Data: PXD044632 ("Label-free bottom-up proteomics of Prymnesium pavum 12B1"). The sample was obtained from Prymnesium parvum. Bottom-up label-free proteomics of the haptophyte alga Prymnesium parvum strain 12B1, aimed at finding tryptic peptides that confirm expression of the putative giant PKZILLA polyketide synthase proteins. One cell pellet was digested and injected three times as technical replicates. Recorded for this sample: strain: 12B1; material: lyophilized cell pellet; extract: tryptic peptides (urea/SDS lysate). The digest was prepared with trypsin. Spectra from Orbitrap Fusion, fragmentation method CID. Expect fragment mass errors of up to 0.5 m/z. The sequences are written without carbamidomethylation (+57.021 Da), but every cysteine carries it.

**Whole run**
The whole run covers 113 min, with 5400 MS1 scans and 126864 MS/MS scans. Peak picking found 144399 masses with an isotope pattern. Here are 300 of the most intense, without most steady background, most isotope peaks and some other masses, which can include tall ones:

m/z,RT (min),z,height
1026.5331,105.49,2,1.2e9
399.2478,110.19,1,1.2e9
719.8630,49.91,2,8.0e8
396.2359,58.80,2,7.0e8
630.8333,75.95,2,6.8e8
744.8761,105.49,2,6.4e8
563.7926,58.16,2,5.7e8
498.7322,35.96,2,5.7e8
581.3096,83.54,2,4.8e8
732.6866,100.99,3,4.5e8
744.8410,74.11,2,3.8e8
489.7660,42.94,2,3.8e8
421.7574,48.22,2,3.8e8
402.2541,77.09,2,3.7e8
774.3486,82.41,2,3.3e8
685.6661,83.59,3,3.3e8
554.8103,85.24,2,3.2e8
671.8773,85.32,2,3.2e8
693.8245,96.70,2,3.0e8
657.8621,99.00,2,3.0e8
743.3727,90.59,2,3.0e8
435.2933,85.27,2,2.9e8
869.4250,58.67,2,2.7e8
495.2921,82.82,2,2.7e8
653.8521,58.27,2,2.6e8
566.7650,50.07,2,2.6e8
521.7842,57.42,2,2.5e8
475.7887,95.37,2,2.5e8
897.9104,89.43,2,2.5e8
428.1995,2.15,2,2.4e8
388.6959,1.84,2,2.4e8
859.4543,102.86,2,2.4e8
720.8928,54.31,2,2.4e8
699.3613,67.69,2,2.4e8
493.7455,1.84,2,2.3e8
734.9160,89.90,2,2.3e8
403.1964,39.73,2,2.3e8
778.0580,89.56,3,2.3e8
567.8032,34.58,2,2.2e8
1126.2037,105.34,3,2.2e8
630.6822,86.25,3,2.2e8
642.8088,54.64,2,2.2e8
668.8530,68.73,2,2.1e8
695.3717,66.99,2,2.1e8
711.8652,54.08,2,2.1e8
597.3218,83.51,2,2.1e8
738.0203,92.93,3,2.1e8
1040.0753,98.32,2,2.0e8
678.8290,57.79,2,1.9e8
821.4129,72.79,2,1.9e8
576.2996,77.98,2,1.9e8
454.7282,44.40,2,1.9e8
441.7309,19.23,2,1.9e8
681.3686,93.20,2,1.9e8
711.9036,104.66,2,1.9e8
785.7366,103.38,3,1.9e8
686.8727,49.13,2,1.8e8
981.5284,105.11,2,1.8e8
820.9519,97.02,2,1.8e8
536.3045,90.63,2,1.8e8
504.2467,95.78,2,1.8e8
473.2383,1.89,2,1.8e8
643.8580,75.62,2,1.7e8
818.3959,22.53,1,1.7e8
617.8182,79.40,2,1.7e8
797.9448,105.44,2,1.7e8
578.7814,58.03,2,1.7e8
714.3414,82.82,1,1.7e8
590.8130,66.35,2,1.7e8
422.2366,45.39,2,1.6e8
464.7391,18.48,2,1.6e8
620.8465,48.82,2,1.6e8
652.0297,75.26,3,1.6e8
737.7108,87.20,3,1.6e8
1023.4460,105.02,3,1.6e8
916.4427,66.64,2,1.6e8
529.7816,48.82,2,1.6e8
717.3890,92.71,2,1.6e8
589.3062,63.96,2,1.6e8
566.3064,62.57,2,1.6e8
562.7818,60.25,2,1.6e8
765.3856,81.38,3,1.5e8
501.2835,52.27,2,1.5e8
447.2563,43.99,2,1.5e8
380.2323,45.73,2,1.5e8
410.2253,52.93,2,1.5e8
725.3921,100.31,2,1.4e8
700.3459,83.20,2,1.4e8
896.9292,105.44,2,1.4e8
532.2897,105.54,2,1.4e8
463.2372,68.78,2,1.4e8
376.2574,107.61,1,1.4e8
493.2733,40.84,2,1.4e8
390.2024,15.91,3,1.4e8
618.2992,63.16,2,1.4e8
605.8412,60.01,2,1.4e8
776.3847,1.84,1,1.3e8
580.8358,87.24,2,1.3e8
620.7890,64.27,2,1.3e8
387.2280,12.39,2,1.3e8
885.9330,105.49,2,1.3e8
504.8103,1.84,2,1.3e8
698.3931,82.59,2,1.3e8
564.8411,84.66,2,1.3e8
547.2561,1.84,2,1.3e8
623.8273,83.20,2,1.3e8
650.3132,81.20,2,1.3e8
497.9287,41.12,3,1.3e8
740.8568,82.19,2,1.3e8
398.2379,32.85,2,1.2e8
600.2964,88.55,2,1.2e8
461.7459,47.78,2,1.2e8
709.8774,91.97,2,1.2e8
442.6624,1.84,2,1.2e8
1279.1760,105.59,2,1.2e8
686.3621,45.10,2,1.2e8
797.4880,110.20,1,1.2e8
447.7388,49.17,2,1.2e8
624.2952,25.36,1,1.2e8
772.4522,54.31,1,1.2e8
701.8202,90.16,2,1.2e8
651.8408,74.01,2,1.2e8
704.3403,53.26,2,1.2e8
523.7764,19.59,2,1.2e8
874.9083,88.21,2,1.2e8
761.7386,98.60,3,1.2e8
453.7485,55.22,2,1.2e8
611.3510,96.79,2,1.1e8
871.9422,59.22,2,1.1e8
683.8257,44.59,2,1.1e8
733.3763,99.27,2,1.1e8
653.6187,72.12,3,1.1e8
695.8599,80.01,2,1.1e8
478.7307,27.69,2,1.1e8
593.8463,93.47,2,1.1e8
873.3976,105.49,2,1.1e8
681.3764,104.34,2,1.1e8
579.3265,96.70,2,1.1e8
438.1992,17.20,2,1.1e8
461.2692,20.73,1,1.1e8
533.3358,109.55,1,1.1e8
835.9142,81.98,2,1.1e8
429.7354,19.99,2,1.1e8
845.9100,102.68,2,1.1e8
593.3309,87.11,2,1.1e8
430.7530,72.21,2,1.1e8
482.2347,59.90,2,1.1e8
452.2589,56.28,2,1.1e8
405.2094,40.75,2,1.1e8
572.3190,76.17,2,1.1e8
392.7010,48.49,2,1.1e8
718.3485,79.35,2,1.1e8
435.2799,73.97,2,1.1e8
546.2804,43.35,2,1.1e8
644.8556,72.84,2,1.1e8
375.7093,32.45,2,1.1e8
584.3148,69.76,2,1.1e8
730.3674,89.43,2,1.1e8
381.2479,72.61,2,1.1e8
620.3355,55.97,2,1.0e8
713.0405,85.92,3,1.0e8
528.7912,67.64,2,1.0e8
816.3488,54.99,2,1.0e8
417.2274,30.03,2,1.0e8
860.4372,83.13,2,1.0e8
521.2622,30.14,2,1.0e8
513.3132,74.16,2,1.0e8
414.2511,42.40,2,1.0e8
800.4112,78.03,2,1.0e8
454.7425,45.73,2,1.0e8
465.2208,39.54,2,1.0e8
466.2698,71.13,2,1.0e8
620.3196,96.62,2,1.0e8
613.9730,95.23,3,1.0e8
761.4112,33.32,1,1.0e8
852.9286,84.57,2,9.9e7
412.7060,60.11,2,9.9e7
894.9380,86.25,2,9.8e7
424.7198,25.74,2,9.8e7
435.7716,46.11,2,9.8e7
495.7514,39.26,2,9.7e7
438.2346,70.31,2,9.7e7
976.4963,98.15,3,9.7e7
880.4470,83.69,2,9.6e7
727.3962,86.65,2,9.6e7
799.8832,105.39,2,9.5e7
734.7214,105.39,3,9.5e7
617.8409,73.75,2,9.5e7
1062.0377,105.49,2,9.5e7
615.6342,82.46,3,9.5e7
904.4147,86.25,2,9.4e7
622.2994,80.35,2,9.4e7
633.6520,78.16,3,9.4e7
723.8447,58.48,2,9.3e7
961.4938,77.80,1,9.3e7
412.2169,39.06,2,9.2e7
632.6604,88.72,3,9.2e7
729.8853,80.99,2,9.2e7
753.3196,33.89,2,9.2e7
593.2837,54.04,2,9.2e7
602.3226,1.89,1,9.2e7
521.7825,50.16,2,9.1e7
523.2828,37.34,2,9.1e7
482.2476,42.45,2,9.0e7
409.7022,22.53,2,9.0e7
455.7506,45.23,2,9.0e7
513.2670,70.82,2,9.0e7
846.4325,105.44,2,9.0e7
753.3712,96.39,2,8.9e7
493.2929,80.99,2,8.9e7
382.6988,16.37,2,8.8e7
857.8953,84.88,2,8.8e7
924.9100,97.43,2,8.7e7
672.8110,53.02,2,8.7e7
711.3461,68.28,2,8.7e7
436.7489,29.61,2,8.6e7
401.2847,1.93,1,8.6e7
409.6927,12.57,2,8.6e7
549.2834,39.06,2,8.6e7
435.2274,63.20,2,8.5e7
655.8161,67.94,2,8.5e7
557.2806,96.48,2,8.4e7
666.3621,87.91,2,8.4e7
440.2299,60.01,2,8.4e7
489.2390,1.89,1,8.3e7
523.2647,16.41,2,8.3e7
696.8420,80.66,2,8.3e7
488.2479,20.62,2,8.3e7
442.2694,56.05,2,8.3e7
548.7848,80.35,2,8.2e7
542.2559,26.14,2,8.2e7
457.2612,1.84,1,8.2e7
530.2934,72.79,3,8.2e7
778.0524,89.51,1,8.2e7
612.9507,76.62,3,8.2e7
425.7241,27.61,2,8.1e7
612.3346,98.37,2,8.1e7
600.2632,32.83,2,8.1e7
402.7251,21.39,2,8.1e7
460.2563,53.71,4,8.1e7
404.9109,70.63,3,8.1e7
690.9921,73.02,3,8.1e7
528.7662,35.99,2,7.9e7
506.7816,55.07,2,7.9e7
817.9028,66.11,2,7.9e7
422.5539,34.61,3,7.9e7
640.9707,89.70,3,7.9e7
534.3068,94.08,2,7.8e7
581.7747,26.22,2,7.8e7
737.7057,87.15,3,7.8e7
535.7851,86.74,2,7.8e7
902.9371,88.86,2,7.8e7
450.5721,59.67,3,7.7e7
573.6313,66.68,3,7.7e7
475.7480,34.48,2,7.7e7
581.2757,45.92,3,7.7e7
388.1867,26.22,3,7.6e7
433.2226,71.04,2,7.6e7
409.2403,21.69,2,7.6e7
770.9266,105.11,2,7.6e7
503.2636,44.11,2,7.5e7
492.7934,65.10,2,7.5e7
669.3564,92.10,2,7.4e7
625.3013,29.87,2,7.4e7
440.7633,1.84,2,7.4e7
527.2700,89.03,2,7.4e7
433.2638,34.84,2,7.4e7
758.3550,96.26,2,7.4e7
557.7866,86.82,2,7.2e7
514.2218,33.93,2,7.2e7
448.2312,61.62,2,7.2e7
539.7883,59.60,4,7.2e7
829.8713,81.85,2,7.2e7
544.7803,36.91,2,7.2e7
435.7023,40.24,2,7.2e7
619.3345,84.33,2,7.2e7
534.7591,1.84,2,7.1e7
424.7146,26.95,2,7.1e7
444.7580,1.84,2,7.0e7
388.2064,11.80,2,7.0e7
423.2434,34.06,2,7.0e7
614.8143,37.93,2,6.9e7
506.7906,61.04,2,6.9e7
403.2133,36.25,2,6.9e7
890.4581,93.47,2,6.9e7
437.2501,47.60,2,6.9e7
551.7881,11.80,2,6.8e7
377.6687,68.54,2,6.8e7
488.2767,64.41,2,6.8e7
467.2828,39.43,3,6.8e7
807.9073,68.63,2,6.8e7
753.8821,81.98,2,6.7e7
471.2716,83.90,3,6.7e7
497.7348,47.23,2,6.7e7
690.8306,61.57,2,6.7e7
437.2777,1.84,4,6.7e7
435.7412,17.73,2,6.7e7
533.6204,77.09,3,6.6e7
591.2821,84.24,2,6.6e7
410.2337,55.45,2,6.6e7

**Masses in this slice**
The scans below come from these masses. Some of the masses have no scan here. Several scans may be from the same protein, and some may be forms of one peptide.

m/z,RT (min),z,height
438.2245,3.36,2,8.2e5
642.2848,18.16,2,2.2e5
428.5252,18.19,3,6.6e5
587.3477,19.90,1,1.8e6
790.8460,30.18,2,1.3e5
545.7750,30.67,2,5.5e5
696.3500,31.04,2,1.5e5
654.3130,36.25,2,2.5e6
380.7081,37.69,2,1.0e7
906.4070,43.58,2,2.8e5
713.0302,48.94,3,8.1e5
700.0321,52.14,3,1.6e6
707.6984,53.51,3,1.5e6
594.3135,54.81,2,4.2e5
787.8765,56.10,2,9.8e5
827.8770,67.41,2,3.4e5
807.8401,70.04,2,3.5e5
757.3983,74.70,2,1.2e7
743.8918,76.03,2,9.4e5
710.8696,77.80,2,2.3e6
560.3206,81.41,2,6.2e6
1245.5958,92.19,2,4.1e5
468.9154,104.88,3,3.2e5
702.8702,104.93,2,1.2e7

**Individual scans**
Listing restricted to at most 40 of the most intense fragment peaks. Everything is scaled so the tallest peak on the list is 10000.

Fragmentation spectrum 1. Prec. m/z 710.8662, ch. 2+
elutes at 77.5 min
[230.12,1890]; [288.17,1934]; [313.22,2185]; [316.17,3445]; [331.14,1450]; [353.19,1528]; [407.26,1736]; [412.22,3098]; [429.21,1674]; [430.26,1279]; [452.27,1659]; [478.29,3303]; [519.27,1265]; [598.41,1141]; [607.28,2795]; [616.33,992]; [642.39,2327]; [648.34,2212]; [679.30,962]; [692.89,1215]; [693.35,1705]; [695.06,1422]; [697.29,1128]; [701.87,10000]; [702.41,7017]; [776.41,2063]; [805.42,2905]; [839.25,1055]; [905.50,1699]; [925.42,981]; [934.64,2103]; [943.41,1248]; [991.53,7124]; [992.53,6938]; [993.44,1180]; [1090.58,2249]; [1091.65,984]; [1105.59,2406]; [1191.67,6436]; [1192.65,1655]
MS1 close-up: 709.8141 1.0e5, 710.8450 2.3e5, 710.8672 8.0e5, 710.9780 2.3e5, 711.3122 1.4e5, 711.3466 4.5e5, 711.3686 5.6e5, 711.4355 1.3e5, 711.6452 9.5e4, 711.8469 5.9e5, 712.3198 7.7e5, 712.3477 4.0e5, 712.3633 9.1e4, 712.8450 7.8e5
Hits:
#1 TQTVGEVVEAM(ox)IK, 99%
From: Uncharacterized protein (AB1Y20_006965, A0AB34J1V7)
Marked peaks: 701.87 is parent-18^2+, 991.53 is y9, 1191.67 is y11, 478.29 is y4, 412.22 is b4-18, 805.42 is y7, 607.28 is y5, 1090.58 is y10, 313.22 is b3-18, 934.64 is y8, 230.12 is b2, 407.26 is y3, 1192.65 is y11 isotope, 331.14 is b3, 430.26 is b4, 943.41 is b9, 697.29 is b7-18, 616.33 is b6, 1091.65 is y10 isotope, 925.42 is b9-18

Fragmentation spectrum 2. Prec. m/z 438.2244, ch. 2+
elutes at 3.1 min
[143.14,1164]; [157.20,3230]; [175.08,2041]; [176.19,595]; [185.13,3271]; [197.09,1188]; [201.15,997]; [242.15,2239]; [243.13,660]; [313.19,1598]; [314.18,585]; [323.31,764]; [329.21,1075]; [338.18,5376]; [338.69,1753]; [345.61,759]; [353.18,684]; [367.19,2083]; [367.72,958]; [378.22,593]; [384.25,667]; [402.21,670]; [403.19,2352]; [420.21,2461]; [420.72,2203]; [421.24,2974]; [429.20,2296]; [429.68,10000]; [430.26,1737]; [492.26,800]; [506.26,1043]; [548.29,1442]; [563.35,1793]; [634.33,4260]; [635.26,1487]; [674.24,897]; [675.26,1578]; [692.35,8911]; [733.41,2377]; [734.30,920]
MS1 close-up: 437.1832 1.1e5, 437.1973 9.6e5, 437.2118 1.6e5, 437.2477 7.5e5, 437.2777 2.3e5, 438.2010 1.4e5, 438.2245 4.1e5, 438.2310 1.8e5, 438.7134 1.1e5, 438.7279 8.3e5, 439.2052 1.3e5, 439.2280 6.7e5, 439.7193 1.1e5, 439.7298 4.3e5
Hits:
#1 AAVAAESEK, 99%
From: Uncharacterized protein (AB1Y20_006965, A0AB34J1V7)
Marked peaks: 429.68 is parent-18^2+, 634.33 is y6, 733.41 is y7, 242.15 is b3, 367.19 is y7^2+ or b5-17, 563.35 is y5, 313.19 is b4, 635.26 is y6 isotope, 143.14 is b2, 734.30 is y7 isotope, 492.26 is y4, 384.25 is b5

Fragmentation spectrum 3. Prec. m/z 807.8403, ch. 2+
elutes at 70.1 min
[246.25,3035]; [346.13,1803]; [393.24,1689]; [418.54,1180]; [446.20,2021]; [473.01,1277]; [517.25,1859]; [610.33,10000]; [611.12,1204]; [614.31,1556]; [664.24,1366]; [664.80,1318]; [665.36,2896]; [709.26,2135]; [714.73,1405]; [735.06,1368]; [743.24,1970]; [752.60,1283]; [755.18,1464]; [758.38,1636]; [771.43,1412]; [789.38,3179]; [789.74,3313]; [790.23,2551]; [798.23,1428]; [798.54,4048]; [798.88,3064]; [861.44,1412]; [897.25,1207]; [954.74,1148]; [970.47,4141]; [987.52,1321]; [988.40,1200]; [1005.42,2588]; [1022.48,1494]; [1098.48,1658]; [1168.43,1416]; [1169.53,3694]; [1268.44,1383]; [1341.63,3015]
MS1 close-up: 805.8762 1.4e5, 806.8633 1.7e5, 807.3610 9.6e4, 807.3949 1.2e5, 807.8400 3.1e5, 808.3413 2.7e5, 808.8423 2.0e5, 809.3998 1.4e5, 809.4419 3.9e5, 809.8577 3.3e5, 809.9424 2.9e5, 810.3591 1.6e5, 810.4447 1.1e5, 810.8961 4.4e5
Hits:
#1 CLGDAQCTVGCFAR, 99%
From: VDE lipocalin domain-containing protein (AB1Y20_011938, A0AB34IM11)
Marked peaks: 610.33 is y5, 970.47 is y8, 798.54 is parent-18^2+, 1169.53 is y10, 246.25 is y2 or a2, 1341.63 is y12, 1005.42 is b9, 709.26 is y6, 446.20 is b4, 517.25 is b5, 393.24 is y3, 1098.48 is y9, 987.52 is b9-18

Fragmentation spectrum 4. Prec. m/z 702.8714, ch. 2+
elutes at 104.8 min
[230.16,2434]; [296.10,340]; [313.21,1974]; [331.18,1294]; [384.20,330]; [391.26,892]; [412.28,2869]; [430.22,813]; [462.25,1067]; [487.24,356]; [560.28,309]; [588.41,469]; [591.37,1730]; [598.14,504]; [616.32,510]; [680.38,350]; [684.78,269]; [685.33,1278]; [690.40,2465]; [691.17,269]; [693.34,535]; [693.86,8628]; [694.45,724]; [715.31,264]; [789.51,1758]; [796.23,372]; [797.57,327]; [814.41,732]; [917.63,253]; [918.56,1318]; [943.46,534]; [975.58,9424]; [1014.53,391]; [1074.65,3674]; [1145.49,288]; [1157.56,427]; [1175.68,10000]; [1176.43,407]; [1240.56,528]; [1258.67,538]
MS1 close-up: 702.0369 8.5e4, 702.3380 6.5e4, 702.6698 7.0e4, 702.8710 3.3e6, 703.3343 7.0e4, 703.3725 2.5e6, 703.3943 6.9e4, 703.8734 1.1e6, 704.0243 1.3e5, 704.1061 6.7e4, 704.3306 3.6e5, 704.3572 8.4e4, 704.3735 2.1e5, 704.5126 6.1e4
Relative to scan 1, the neutral mass is about 15.99 Da lighter. The peaks in common include scan 1's b2, b3, b4, b6 and b9. Moved by the same mass: that scan's y3 to 391.26, y4 to 462.25, y5 to 591.37, y7 to 789.51, y8 to 918.56.
Hits:
#1 TQTVGEVVEAMIK, 99%
From: Uncharacterized protein (AB1Y20_006965, A0AB34J1V7)
Marked peaks: 1175.68 is y11, 975.58 is y9, 693.86 is parent-18^2+, 1074.65 is y10, 412.28 is b4-18, 690.40 is y6, 230.16 is b2, 313.21 is b3-18, 789.51 is y7, 591.37 is y5, 918.56 is y8, 331.18 is b3, 462.25 is y4, 391.26 is y3, 430.22 is b4, 814.41 is b8, 1258.67 is b12, 943.46 is b9, 1240.56 is b12-18, 616.32 is b6, 1157.56 is y11-18, 1014.53 is b10, 487.24 is b5, 797.57 is b8-17, 1145.49 is b11, 715.31 is b7

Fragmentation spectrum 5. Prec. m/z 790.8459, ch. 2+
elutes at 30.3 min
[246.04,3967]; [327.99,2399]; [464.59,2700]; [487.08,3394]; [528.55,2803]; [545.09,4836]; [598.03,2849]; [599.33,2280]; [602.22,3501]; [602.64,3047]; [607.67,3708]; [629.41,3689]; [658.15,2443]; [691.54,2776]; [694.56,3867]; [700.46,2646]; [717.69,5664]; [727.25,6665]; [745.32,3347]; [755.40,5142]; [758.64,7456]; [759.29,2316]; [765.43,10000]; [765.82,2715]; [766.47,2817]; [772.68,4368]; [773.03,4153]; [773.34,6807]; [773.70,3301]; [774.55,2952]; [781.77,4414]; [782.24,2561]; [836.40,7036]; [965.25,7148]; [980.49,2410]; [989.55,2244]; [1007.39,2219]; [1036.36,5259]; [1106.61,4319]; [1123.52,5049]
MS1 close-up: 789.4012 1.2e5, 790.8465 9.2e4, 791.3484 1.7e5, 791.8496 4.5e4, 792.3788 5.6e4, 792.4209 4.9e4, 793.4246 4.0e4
Hits:
#1 AEEGASAEAYGQQNR, 99%
From: peptidylprolyl isomerase (AB1Y20_001246, A0AB34KAJ0)
Marked peaks: 765.43 is y6, 965.25 is y8, 836.40 is y7, 727.25 is b8-18, 1036.36 is y9 or b11, 755.40 is y14^2+, 1123.52 is y10, 545.09 is b6 or y4, 781.77 is parent-18^2+, 602.22 is y5, 745.32 is b8, 598.03 is y11^2+ or b7-18

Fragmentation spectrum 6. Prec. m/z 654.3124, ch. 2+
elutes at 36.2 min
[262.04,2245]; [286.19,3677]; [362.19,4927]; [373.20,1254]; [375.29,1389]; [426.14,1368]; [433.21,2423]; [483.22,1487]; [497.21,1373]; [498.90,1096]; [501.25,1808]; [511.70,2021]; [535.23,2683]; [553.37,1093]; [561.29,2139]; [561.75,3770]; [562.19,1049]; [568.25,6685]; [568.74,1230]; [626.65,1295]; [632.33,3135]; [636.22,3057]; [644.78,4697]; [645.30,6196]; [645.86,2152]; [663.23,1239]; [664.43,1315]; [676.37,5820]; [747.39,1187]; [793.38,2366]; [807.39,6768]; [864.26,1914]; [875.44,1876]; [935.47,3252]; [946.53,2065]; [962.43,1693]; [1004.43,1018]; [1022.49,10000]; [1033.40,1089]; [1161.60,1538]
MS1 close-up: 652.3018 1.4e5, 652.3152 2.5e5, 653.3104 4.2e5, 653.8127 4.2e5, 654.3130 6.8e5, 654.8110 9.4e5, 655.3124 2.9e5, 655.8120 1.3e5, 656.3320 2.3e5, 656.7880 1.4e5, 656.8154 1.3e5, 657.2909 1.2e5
Hits:
#1 TAISQMDQASQK, 99%
From: Uncharacterized protein (AB1Y20_006965, A0AB34J1V7)
Marked peaks: 1022.49 is y9, 807.39 is y7, 568.25 is y10^2+, 645.30 is parent-18^2+, 676.37 is y6, 362.19 is y3, 286.19 is b3, 935.47 is y8, 632.33 is b6, 433.21 is y4, 561.29 is y5, 946.53 is b9, 511.70 is y9^2+, 875.44 is b8, 501.25 is b5, 1161.60 is b11, 483.22 is b5-18, 373.20 is b4, 747.39 is b7, 1033.40 is b10, 1004.43 is y9-18

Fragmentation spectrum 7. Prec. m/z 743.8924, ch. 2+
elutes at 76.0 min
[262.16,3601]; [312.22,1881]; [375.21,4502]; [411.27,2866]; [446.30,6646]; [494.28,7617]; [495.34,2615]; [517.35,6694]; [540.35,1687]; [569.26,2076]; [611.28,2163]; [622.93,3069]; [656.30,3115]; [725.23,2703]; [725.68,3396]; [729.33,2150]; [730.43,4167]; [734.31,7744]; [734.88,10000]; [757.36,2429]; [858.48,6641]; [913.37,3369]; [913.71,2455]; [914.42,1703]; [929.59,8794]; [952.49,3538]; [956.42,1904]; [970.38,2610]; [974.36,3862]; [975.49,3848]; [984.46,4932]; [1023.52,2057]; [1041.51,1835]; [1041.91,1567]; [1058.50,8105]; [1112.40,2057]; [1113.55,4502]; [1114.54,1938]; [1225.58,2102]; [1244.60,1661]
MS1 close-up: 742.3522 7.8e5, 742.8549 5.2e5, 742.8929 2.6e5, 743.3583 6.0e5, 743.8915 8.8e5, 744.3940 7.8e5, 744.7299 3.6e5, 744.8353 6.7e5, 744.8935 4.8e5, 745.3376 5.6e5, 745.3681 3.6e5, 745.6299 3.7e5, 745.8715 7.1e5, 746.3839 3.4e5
Hits:
#1 ELSVEAQNVAALSR, 99%
From: Uncharacterized protein (AB1Y20_006965, A0AB34J1V7)
Marked peaks: 734.88 is parent-18^2+, 929.59 is y9, 1058.50 is y10, 517.35 is y5, 446.30 is y4, 858.48 is y8, 375.21 is y3, 730.43 is y7, 262.16 is y2, 952.49 is b9-18, 622.93 is y12^2+, 411.27 is b4-18, 970.38 is b9, 757.36 is b7, 611.28 is b6-18, 1225.58 is b12, 1023.52 is b10-18, 312.22 is b3-18, 1041.51 is b10, 540.35 is b5-18, 1244.60 is y12

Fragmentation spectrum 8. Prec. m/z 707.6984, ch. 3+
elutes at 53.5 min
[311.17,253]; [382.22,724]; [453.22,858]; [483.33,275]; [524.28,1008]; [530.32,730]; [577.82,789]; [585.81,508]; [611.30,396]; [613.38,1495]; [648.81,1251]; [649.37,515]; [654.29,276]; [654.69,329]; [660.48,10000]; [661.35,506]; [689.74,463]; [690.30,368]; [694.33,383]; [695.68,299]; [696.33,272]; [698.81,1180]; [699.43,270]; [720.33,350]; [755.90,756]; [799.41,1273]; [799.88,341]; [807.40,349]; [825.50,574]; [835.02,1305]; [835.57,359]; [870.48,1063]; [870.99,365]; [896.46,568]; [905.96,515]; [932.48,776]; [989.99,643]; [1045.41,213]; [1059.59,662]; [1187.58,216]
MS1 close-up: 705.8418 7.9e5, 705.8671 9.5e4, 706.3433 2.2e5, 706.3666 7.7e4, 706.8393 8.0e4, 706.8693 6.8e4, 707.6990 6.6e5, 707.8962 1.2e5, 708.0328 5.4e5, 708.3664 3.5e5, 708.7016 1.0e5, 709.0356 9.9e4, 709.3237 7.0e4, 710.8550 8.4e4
Hits:
#1 AAPAAAASTLAAPTGGVSAEHATK, 90%
From: Uncharacterized protein (AB1Y20_006965, A0AB34J1V7)
Marked peaks: 660.48 is y22^3+, 613.38 is y13^2+, 835.02 is y18^2+, 799.41 is y17^2+, 648.81 is y14^2+, 870.48 is y19^2+, 524.28 is b7, 453.22 is b6, 577.82 is y12^2+, 932.48 is y21-18^2+, 755.90 is y16^2+, 382.22 is b5, 989.99 is y22^2+, 896.46 is b11, 905.96 is y20^2+, 611.30 is b8, 694.33 is b9-18, 807.40 is b10-18, 696.33 is y15-18^2+, 311.17 is b4

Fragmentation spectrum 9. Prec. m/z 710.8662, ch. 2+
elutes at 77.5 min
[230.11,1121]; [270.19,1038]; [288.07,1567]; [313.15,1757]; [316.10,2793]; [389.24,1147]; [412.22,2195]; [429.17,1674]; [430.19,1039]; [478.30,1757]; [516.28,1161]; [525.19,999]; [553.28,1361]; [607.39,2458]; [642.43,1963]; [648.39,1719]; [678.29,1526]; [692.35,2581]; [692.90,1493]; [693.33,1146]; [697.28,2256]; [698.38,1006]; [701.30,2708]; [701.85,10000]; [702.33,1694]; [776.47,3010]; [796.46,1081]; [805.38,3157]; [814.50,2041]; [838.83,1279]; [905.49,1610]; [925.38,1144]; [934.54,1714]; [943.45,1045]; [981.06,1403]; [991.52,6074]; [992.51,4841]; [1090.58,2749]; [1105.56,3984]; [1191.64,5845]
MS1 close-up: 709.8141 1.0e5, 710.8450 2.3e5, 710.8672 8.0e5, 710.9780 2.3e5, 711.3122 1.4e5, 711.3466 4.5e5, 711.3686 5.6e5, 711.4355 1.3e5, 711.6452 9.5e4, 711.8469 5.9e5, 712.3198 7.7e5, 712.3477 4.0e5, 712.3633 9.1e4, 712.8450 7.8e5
Same precursor as scan 1 and at about the same time. Recurring here: that scan's b9, y4, y5, y7, y8, y9, y10 and y11.
Hits:
#1 TQTVGEVVEAM(ox)IK, 99%
From: Uncharacterized protein (AB1Y20_006965, A0AB34J1V7)
Marked peaks: 701.85 is parent-18^2+, 991.52 is y9, 1191.64 is y11, 992.51 is y9 isotope, 805.38 is y7, 1090.58 is y10, 607.39 is y5, 697.28 is b7-18, 412.22 is b4-18, 814.50 is b8, 313.15 is b3-18, 478.30 is y4, 934.54 is y8, 389.24 is y3-18, 230.11 is b2, 796.46 is b8-18, 943.45 is b9

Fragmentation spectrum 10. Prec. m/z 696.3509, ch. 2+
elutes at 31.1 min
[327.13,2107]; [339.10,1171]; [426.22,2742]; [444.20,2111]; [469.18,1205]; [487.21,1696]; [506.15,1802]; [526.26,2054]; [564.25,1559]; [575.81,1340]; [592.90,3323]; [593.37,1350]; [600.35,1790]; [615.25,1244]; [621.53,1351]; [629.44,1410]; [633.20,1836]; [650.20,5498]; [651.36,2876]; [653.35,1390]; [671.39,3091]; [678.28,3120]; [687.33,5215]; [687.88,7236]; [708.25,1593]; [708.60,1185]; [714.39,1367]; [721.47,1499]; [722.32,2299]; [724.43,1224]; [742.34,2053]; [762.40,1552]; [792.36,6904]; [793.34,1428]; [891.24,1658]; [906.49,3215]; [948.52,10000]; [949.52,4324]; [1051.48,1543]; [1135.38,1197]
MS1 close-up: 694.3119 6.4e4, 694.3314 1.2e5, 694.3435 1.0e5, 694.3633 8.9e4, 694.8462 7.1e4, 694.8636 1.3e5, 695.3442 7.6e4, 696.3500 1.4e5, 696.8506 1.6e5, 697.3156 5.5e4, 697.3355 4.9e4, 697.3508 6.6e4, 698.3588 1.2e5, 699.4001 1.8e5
Hits:
#1 VASSVGVAAGSTEEK, 99%
From: Uncharacterized protein (AB1Y20_000980, A0AB34K6E6)
Marked peaks: 948.52 is y10, 792.36 is y8, 650.20 is y6, 687.33 is parent-18^2+, 949.52 is y10 isotope, 671.39 is b8, 651.36 is y6 isotope, 426.22 is b5-18, 444.20 is b5, 327.13 is b4-18, 742.34 is b9, 633.20 is y6-17, 506.15 is y4, 600.35 is b7, 891.24 is y9, 721.47 is y7, 793.34 is y8 isotope, 653.35 is b8-18, 714.39 is a9, 593.37 is y5, 724.43 is b9-18

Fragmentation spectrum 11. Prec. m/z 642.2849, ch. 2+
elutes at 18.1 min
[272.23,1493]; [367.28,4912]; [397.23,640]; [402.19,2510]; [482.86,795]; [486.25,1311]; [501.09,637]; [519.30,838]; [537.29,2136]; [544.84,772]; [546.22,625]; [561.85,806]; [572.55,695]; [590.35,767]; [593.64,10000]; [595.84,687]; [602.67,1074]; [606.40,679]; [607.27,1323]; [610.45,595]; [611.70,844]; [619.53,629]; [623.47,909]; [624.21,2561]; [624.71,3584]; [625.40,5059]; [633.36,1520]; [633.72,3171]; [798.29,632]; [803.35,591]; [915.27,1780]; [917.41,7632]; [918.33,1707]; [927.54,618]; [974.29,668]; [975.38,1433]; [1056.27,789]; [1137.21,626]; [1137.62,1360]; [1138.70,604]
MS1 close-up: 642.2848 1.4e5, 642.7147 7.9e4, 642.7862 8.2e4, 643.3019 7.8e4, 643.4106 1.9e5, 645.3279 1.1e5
Hits:
#1 AREEAMNDGYK, 99%
From: Uncharacterized protein (AB1Y20_006965, A0AB34J1V7)
Marked peaks: 917.41 is b8, 367.28 is y3, 633.72 is parent-18^2+, 918.33 is b8 isotope, 1137.62 is b10, 486.25 is b4, 1056.27 is y9, 974.29 is b9, 798.29 is y7, 927.54 is y8, 1138.70 is b10 isotope

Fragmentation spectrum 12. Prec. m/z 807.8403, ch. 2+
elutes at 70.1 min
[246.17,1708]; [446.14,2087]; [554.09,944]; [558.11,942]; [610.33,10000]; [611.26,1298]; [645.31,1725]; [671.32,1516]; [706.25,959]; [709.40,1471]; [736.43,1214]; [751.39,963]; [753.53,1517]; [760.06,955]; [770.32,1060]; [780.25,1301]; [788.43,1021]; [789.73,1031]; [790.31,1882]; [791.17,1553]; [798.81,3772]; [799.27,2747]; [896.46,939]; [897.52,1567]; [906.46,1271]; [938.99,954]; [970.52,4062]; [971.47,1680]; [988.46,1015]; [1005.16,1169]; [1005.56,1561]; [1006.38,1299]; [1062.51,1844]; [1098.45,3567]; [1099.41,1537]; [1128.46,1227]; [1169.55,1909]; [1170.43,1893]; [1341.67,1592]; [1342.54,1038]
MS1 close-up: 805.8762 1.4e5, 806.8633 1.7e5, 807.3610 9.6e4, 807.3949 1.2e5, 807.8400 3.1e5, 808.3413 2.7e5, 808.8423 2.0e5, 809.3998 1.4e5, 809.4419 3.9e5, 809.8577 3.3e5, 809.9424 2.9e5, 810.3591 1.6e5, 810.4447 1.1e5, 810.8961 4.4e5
Same precursor as scan 3 and at about the same time. The peaks in common include scan 3's b4, b9, y5, y6, y8, y9, y10 and y12.
Hits:
#1 CLGDAQCTVGCFAR, 99%
From: VDE lipocalin domain-containing protein (AB1Y20_011938, A0AB34IM11)
Marked peaks: 610.33 is y5, 970.52 is y8, 798.81 is parent-18^2+, 1098.45 is y9, 446.14 is b4, 1169.55 is y10, 1062.51 is b10, 645.31 is b6, 246.17 is y2 or a2, 971.47 is y8 isotope, 1341.67 is y12, 1005.56 is b9, 1099.41 is y9 isotope, 671.32 is y12^2+, 709.40 is y6, 611.26 is y5 isotope, 906.46 is b8, 1342.54 is y12 isotope, 988.46 is b9-17

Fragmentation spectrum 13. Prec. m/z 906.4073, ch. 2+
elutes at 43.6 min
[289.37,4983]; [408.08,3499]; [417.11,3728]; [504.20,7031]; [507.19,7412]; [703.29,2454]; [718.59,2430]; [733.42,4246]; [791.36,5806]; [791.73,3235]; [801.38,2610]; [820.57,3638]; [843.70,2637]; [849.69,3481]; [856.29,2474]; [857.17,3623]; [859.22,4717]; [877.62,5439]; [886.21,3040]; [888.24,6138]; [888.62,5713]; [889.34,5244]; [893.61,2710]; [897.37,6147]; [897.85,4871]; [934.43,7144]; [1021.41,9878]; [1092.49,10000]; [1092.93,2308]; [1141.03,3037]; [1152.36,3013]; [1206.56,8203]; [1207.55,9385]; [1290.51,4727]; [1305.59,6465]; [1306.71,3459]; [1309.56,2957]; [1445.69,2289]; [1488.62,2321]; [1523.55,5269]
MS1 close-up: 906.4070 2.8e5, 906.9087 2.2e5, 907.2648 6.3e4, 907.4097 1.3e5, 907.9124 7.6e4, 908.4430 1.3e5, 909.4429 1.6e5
Hits:
#1 DEYVVNASNSTQSGAGGR, 99%
From: Serine/threonine-protein phosphatase (AB1Y20_015280, A0AB34K029)
Marked peaks: 1092.49 is y12, 1021.41 is y11, 1206.56 is y13, 507.19 is b4, 934.43 is y10, 504.20 is y6, 1305.59 is y14, 897.37 is parent-18^2+, 791.36 is b7, 1523.55 is b15, 1290.51 is b12-18, 733.42 is y8, 417.11 is y5, 820.57 is y9, 408.08 is b3, 1306.71 is y14 isotope, 703.29 is b6-17

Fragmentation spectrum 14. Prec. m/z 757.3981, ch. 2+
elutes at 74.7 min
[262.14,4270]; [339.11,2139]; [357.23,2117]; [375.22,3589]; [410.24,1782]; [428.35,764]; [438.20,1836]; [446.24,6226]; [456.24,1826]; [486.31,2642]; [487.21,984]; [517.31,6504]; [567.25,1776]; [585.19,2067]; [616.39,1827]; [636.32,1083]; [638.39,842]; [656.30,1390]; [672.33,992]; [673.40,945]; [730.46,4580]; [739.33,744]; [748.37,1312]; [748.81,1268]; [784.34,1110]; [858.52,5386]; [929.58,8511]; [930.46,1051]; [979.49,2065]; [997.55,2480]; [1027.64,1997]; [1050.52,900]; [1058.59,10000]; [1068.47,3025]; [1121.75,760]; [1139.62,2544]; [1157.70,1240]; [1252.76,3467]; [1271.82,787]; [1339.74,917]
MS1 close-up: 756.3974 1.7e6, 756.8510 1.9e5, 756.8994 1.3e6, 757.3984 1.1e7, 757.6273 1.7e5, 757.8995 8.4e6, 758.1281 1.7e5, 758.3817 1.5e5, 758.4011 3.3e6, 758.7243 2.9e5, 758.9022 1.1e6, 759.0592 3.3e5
Hits:
#1 ELNVEAQNVAALSR, 99%
From: Uncharacterized protein (AB1Y20_006965, A0AB34J1V7)
Marked peaks: 1058.59 is y10, 929.58 is y9, 517.31 is y5, 446.24 is y4, 858.52 is y8, 730.46 is y7, 262.14 is y2, 375.22 is y3, 1252.76 is b12, 1068.47 is b10, 1139.62 is b11, 997.55 is b9, 339.11 is b3-18, 357.23 is b3, 585.19 is b5, 979.49 is b9-18, 438.20 is b4-18, 616.39 is y6, 456.24 is b4, 567.25 is b5-18, 656.30 is b6, 748.37 is parent-18^2+, 1157.70 is y11, 784.34 is b7, 636.32 is y12^2+, 930.46 is y9 isotope, 1339.74 is b13, 1050.52 is b10-18, 638.39 is b6-18, 1271.82 is y12, 1121.75 is b11-18

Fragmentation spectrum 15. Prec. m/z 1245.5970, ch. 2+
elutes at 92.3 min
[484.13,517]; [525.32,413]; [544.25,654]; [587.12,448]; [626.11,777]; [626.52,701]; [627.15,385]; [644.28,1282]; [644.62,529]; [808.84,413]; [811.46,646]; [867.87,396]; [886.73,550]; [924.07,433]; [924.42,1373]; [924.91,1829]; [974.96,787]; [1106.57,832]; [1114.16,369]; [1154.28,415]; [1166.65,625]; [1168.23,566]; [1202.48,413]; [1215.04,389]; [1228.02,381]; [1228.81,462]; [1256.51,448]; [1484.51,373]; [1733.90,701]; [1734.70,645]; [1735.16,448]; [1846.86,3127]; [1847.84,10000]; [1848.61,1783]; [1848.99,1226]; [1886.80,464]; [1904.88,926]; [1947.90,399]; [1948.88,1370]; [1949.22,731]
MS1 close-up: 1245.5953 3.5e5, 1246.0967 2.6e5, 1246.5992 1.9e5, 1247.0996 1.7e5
Hits: none found

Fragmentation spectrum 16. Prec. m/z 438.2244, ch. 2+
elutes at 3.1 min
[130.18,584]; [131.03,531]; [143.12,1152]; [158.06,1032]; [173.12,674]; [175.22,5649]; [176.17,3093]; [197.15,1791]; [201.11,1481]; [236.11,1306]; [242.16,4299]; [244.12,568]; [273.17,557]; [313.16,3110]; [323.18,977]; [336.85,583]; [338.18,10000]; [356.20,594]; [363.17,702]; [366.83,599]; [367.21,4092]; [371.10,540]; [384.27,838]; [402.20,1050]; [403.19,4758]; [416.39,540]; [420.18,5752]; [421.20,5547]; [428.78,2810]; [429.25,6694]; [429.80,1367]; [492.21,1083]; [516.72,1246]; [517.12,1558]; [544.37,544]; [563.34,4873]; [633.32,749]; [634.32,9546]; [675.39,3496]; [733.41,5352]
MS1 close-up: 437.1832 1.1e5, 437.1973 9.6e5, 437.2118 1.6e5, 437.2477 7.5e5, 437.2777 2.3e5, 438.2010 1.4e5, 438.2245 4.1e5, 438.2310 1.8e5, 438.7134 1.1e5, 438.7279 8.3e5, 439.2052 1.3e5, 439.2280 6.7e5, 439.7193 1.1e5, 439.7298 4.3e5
Same precursor as scan 2 and at about the same time. Shared peaks include scan 2's b2, b3, b4, b5, y4, y5, y6 and y7.
Hits:
#1 AAVAAESEK, 99%
From: Uncharacterized protein (AB1Y20_006965, A0AB34J1V7)
Marked peaks: 634.32 is y6, 429.25 is parent-18^2+, 733.41 is y7, 563.34 is y5, 403.19 is y8^2+, 242.16 is b3, 367.21 is y7^2+, 313.16 is b4, 143.12 is b2, 492.21 is y4, 384.27 is b5, 363.17 is y3, 356.20 is a5, 130.18 is y1-17, 273.17 is y5-18^2+

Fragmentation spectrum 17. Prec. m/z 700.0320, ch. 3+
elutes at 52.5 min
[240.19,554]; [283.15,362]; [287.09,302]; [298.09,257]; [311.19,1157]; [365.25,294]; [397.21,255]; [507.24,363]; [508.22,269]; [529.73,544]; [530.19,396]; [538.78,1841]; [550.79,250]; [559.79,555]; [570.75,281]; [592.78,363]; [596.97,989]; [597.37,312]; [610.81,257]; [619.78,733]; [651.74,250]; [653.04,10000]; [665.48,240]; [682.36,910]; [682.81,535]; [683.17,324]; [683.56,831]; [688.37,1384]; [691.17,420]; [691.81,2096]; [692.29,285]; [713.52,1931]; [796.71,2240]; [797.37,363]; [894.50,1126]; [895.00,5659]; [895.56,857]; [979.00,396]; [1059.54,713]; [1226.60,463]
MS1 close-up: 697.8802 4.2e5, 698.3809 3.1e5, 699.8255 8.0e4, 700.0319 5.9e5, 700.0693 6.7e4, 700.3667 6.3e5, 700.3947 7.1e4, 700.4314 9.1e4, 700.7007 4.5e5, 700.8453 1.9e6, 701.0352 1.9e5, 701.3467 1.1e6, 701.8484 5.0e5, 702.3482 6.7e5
Hits:
#1 AAPAPVPTPAAPTGGVSAEHATK, 60%
#2 something unlisted, 40%
From: Uncharacterized protein (AB1Y20_006965, A0AB34J1V7), if the peptide is right
Marked peaks: 653.04 is y21^3+, 796.71 is y17^2+, 688.37 is y15-18^2+ or b8-17, 311.19 is b4, 894.50 is y19^2+, 596.97 is y19^3+, 240.19 is b3, 507.24 is b6, 283.15 is a4

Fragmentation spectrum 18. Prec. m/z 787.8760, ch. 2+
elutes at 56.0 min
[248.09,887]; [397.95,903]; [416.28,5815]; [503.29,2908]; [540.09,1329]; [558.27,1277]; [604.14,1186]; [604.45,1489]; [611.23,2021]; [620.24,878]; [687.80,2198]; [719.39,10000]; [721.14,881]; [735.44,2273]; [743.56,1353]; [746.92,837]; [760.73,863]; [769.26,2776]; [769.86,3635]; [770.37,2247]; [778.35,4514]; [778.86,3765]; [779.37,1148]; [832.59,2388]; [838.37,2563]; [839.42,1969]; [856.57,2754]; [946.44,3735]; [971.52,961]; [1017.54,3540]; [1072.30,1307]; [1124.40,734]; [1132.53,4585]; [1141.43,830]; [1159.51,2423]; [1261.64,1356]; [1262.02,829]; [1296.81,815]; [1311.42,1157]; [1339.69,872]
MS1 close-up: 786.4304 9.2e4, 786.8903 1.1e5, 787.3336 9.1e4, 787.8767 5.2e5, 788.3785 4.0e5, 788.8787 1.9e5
Hits:
#1 EALEDANIDTSPATK, 99%
From: Uncharacterized protein (AB1Y20_006965, A0AB34J1V7)
Marked peaks: 719.39 is y7, 416.28 is y4, 1132.53 is y11, 778.86 is parent-18^2+, 946.44 is y9, 1017.54 is y10, 503.29 is y5, 856.57 is b8, 838.37 is b8-18, 1159.51 is b11, 832.59 is y8, 687.80 is y13^2+, 611.23 is b6-18, 604.45 is y6, 1261.64 is y12, 558.27 is b5, 971.52 is b9, 248.09 is y2, 1141.43 is b11-18

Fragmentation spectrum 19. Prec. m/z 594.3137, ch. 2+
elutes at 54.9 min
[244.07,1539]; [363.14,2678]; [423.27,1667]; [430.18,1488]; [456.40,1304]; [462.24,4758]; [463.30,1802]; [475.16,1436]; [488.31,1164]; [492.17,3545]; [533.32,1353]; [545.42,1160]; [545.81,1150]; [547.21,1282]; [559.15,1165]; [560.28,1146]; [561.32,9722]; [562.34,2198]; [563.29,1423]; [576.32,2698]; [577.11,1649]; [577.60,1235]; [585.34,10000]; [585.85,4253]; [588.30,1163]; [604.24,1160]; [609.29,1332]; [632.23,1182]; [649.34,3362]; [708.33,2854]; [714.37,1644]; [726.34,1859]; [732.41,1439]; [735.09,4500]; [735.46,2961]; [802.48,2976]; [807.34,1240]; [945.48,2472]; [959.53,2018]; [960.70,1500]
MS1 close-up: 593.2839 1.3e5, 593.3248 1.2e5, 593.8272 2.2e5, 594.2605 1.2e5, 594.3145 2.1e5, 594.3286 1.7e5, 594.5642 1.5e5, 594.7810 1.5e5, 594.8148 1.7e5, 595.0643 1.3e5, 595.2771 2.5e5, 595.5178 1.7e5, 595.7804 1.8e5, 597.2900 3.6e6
Hits:
#1 VSGAFHTPLMK, 35%
#2 ALASLQAAASER, 10%
#3 something unlisted, 55%
More than one sequence is compatible with the scan.
From: Uncharacterized protein (AB1Y20_006965, A0AB34J1V7), if the peptide is right
Marked peaks (top candidate): 585.34 is parent-18^2+, 462.24 is b5, 708.33 is y6-18, 726.34 is y6, 463.30 is b5 isotope, 244.07 is b3, 488.31 is y4

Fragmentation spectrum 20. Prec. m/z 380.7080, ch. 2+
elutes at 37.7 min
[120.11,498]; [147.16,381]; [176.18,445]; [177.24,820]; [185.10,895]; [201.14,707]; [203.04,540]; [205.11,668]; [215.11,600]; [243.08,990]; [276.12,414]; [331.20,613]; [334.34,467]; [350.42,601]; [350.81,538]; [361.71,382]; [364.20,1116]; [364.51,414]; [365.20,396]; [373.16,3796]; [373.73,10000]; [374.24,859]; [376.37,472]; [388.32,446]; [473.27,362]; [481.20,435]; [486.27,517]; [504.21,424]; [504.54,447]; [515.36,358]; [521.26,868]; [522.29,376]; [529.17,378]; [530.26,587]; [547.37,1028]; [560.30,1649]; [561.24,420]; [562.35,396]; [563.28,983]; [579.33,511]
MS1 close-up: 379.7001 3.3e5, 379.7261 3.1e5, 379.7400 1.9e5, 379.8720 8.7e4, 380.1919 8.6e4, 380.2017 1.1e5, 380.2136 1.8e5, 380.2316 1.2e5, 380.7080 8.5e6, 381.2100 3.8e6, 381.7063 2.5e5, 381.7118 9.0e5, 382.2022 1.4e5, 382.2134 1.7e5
Hits: none found

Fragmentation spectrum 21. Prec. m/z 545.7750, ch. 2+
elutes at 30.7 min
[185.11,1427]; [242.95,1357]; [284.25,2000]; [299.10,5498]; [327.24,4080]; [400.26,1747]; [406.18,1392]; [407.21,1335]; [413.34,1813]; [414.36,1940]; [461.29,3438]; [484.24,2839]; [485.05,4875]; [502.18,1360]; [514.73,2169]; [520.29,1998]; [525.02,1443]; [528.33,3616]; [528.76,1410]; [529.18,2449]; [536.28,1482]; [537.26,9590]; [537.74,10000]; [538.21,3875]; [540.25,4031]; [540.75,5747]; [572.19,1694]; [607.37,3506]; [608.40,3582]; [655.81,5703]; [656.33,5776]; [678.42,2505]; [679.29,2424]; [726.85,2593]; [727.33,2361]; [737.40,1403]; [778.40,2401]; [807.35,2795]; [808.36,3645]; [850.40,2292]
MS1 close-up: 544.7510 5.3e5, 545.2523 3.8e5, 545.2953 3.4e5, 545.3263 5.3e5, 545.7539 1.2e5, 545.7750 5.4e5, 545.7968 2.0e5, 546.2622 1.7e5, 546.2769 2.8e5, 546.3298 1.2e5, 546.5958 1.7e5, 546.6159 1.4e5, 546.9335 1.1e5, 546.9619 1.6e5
Hits:
#1 GLIEASNSSGR, 99%
From: Serine/threonine-protein phosphatase (AB1Y20_015280, A0AB34K029)
Marked peaks: 607.37 is y6, 484.24 is b5, 807.35 is y8, 678.42 is y7, 284.25 is b3, 520.29 is y5, 413.34 is b4, 406.18 is y4, 502.18 is y5-18

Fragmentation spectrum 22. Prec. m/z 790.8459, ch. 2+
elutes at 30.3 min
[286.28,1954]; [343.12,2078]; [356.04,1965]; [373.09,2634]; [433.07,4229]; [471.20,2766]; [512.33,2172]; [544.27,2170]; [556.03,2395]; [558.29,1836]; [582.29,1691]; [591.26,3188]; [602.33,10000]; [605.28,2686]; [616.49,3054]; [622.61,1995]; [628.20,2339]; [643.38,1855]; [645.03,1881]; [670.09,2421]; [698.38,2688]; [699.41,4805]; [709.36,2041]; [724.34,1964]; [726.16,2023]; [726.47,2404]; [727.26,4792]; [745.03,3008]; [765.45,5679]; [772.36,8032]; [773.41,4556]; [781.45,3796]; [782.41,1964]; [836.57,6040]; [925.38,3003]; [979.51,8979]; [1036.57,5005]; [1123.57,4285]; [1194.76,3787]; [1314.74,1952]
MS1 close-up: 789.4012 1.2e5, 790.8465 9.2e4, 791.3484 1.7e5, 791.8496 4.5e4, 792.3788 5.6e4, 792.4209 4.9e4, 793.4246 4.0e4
The same precursor as scan 5 and at about the same time. Recurring here: scan 5's y5, y6, y7 and y10.
Hits:
#1 AEEGASAEAYGQQNR, 99%
From: peptidylprolyl isomerase (AB1Y20_001246, A0AB34KAJ0)
Marked peaks: 602.33 is y5, 979.51 is b10, 836.57 is y7, 765.45 is y6, 1036.57 is y9, 1123.57 is y10, 781.45 is parent-18^2+, 1194.76 is y11, 616.49 is b7

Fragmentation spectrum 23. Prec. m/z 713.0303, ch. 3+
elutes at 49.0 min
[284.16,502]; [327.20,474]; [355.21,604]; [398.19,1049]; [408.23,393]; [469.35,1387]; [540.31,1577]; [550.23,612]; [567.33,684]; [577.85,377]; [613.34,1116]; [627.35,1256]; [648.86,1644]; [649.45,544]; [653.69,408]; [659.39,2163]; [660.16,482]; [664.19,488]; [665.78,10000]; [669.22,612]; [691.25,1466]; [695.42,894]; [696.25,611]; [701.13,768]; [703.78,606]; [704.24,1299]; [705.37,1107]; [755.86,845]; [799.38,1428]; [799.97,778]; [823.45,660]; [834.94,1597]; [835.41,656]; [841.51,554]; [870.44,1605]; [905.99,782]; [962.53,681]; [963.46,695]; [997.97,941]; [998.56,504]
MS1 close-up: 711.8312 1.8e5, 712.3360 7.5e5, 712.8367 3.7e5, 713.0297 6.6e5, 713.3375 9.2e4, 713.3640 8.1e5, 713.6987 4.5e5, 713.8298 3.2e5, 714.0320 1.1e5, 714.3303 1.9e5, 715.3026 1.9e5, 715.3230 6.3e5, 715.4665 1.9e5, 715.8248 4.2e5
Hits:
#1 AAP(ox)AAAASTLAAPTGGVSAEHATK, 40%
#2 something unlisted, 60%
From: Uncharacterized protein (AB1Y20_006965, A0AB34J1V7), if the peptide is right
Marked peaks: 665.78 is y22^3+, 870.44 is y19^2+, 834.94 is y18^2+, 540.31 is b7, 799.38 is y17^2+, 469.35 is b6, 627.35 is b8, 613.34 is y13^2+, 398.19 is b5, 997.97 is y22^2+, 755.86 is y16^2+, 905.99 is y20^2+, 567.33 is y5-18, 823.45 is b10-18, 327.20 is b4, 577.85 is y12^2+

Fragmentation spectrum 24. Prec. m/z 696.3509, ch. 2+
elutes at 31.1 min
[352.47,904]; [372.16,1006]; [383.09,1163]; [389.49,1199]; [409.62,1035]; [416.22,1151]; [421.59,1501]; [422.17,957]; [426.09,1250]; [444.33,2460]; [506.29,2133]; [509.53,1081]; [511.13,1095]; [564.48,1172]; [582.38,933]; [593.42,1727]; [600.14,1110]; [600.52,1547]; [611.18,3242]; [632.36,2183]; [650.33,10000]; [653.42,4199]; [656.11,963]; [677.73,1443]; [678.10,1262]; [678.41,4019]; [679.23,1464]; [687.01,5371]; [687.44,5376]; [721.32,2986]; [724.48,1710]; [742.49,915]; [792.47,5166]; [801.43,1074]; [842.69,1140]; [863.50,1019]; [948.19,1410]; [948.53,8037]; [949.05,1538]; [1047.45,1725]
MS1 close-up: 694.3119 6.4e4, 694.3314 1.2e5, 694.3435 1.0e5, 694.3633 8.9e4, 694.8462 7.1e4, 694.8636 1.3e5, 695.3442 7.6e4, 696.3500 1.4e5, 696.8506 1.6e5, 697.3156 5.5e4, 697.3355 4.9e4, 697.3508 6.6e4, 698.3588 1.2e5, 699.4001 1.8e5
Same precursor as scan 10 and at about the same time. The peaks in common include that scan's b7, b9, y4, y5, y6, y7, y8 and y10.
Hits:
#1 VASSVGVAAGSTEEK, 99%
From: Uncharacterized protein (AB1Y20_000980, A0AB34K6E6)
Marked peaks: 650.33 is y6, 948.53 is y10, 687.44 is parent-18^2+, 792.47 is y8, 653.42 is b8-18, 611.18 is y13^2+, 721.32 is y7, 444.33 is b5, 632.36 is y6-18, 506.29 is y4, 593.42 is y5, 1047.45 is y11, 724.48 is b9-18, 600.52 is b7, 416.22 is a5, 582.38 is b7-18, 742.49 is b9

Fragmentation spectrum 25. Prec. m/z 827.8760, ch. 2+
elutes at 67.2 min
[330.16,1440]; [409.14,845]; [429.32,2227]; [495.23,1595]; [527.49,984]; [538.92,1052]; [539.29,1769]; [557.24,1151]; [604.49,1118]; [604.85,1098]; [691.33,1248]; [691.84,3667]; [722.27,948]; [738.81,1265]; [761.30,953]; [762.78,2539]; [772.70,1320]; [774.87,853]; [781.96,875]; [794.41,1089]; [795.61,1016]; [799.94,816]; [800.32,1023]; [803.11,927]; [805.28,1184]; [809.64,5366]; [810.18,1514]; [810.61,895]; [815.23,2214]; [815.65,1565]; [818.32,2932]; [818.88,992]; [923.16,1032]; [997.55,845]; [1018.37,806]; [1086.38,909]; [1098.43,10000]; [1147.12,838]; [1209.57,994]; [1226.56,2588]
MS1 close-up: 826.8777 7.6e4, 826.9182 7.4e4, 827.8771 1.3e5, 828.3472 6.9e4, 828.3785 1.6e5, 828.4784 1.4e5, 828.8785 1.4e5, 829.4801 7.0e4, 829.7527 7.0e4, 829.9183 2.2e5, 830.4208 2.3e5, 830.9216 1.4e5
Hits:
#1 SELVQPQCFATSCK, 90%
From: VDE lipocalin domain-containing protein (AB1Y20_011938, A0AB34IM11)
Marked peaks: 1098.43 is y9, 1226.56 is y10, 429.32 is b4, 539.29 is b5-18, 495.23 is y4, 330.16 is b3, 557.24 is b5, 818.88 is parent-18^2+

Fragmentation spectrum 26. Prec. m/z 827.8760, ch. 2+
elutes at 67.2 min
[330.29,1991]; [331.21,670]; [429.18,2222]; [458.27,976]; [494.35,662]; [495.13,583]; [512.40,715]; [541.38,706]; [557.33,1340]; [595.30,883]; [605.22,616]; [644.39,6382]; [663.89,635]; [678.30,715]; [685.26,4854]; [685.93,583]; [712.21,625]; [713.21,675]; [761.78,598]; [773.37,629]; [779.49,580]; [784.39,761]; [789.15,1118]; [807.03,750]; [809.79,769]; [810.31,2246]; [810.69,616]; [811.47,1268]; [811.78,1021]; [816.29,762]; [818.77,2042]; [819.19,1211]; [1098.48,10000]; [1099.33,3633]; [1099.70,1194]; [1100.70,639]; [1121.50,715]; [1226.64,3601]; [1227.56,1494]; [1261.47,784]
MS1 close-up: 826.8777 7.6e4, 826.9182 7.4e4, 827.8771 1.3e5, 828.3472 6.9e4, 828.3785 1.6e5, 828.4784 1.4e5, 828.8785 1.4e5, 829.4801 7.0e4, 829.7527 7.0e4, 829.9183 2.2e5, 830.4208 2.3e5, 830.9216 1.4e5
Same precursor as scan 25 and at about the same time. The peaks in common include that scan's b3, b4, b5, y9 and y10.
Hits:
#1 SELVQPQCFATSCK, 99%
From: VDE lipocalin domain-containing protein (AB1Y20_011938, A0AB34IM11)
Marked peaks: 1098.48 is y9, 1099.33 is y9 isotope, 1226.64 is y10, 429.18 is b4, 818.77 is parent-18^2+, 330.29 is b3, 1227.56 is y10 isotope, 557.33 is b5, 1261.47 is b11, 784.39 is y13^2+, 713.21 is y6

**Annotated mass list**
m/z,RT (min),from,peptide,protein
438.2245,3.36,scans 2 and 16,AAVAAESEK,Uncharacterized protein (A0AB34J1V7)
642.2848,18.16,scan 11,AREEAMNDGYK,Uncharacterized protein (A0AB34J1V7)
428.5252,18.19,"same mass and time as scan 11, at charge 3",AREEAMNDGYK,Uncharacterized protein (A0AB34J1V7)
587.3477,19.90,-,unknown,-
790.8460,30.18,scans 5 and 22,AEEGASAEAYGQQNR,peptidylprolyl isomerase (A0AB34KAJ0)
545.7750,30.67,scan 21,GLIEASNSSGR,Serine/threonine-protein phosphatase (A0AB34K029)
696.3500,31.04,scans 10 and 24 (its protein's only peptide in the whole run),VASSVGVAAGSTEEK,Uncharacterized protein (A0AB34K6E6) (rests on one peptide)
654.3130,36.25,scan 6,TAISQMDQASQK,Uncharacterized protein (A0AB34J1V7)
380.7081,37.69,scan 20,unknown,-
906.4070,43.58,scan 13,DEYVVNASNSTQSGAGGR,Serine/threonine-protein phosphatase (A0AB34K029)
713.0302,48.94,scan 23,AAP(ox)AAAASTLAAPTGGVSAEHATK (only a guess),"Uncharacterized protein (A0AB34J1V7), if the peptide is right"
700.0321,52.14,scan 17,AAPAPVPTPAAPTGGVSAEHATK (uncertain),"Uncharacterized protein (A0AB34J1V7), if the peptide is right"
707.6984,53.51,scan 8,AAPAAAASTLAAPTGGVSAEHATK,Uncharacterized protein (A0AB34J1V7)
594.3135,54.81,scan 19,VSGAFHTPLMK (only a guess),"Uncharacterized protein (A0AB34J1V7), if the peptide is right"
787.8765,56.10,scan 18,EALEDANIDTSPATK,Uncharacterized protein (A0AB34J1V7)
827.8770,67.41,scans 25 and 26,SELVQPQCFATSCK,VDE lipocalin domain-containing protein (A0AB34IM11)
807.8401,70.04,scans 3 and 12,CLGDAQCTVGCFAR,VDE lipocalin domain-containing protein (A0AB34IM11)
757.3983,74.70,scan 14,ELNVEAQNVAALSR,Uncharacterized protein (A0AB34J1V7)
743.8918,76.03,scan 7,ELSVEAQNVAALSR,Uncharacterized protein (A0AB34J1V7)
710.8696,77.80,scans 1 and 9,TQTVGEVVEAM(ox)IK,Uncharacterized protein (A0AB34J1V7)
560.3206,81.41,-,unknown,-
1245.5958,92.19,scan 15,unknown,-
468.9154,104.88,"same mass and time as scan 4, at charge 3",TQTVGEVVEAMIK,Uncharacterized protein (A0AB34J1V7)
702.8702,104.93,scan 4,TQTVGEVVEAMIK,Uncharacterized protein (A0AB34J1V7)

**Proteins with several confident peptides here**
- Scans 1, 2, 4, 6, 7, 8, 9, 11, 14, 16 and 18: 8 peptides of Uncharacterized protein (AB1Y20_006965, A0AB34J1V7). These scans cover residues 187-201, 711-722, 865-873, 1064-1074, 1218-1244, 1328-1341 and 2047-2070 of its 2586 residues. Scans 17, 19 and 23 may belong here too.
- Scans 3, 12, 25 and 26: 2 peptides of VDE lipocalin domain-containing protein (AB1Y20_011938, A0AB34IM11). These scans cover residues 80-93 and 115-128 of its 437 residues.
- Scans 13 and 21: 2 peptides of Serine/threonine-protein phosphatase (AB1Y20_015280, A0AB34K029). These scans cover residues 306-323 and 666-676 of its 782 residues.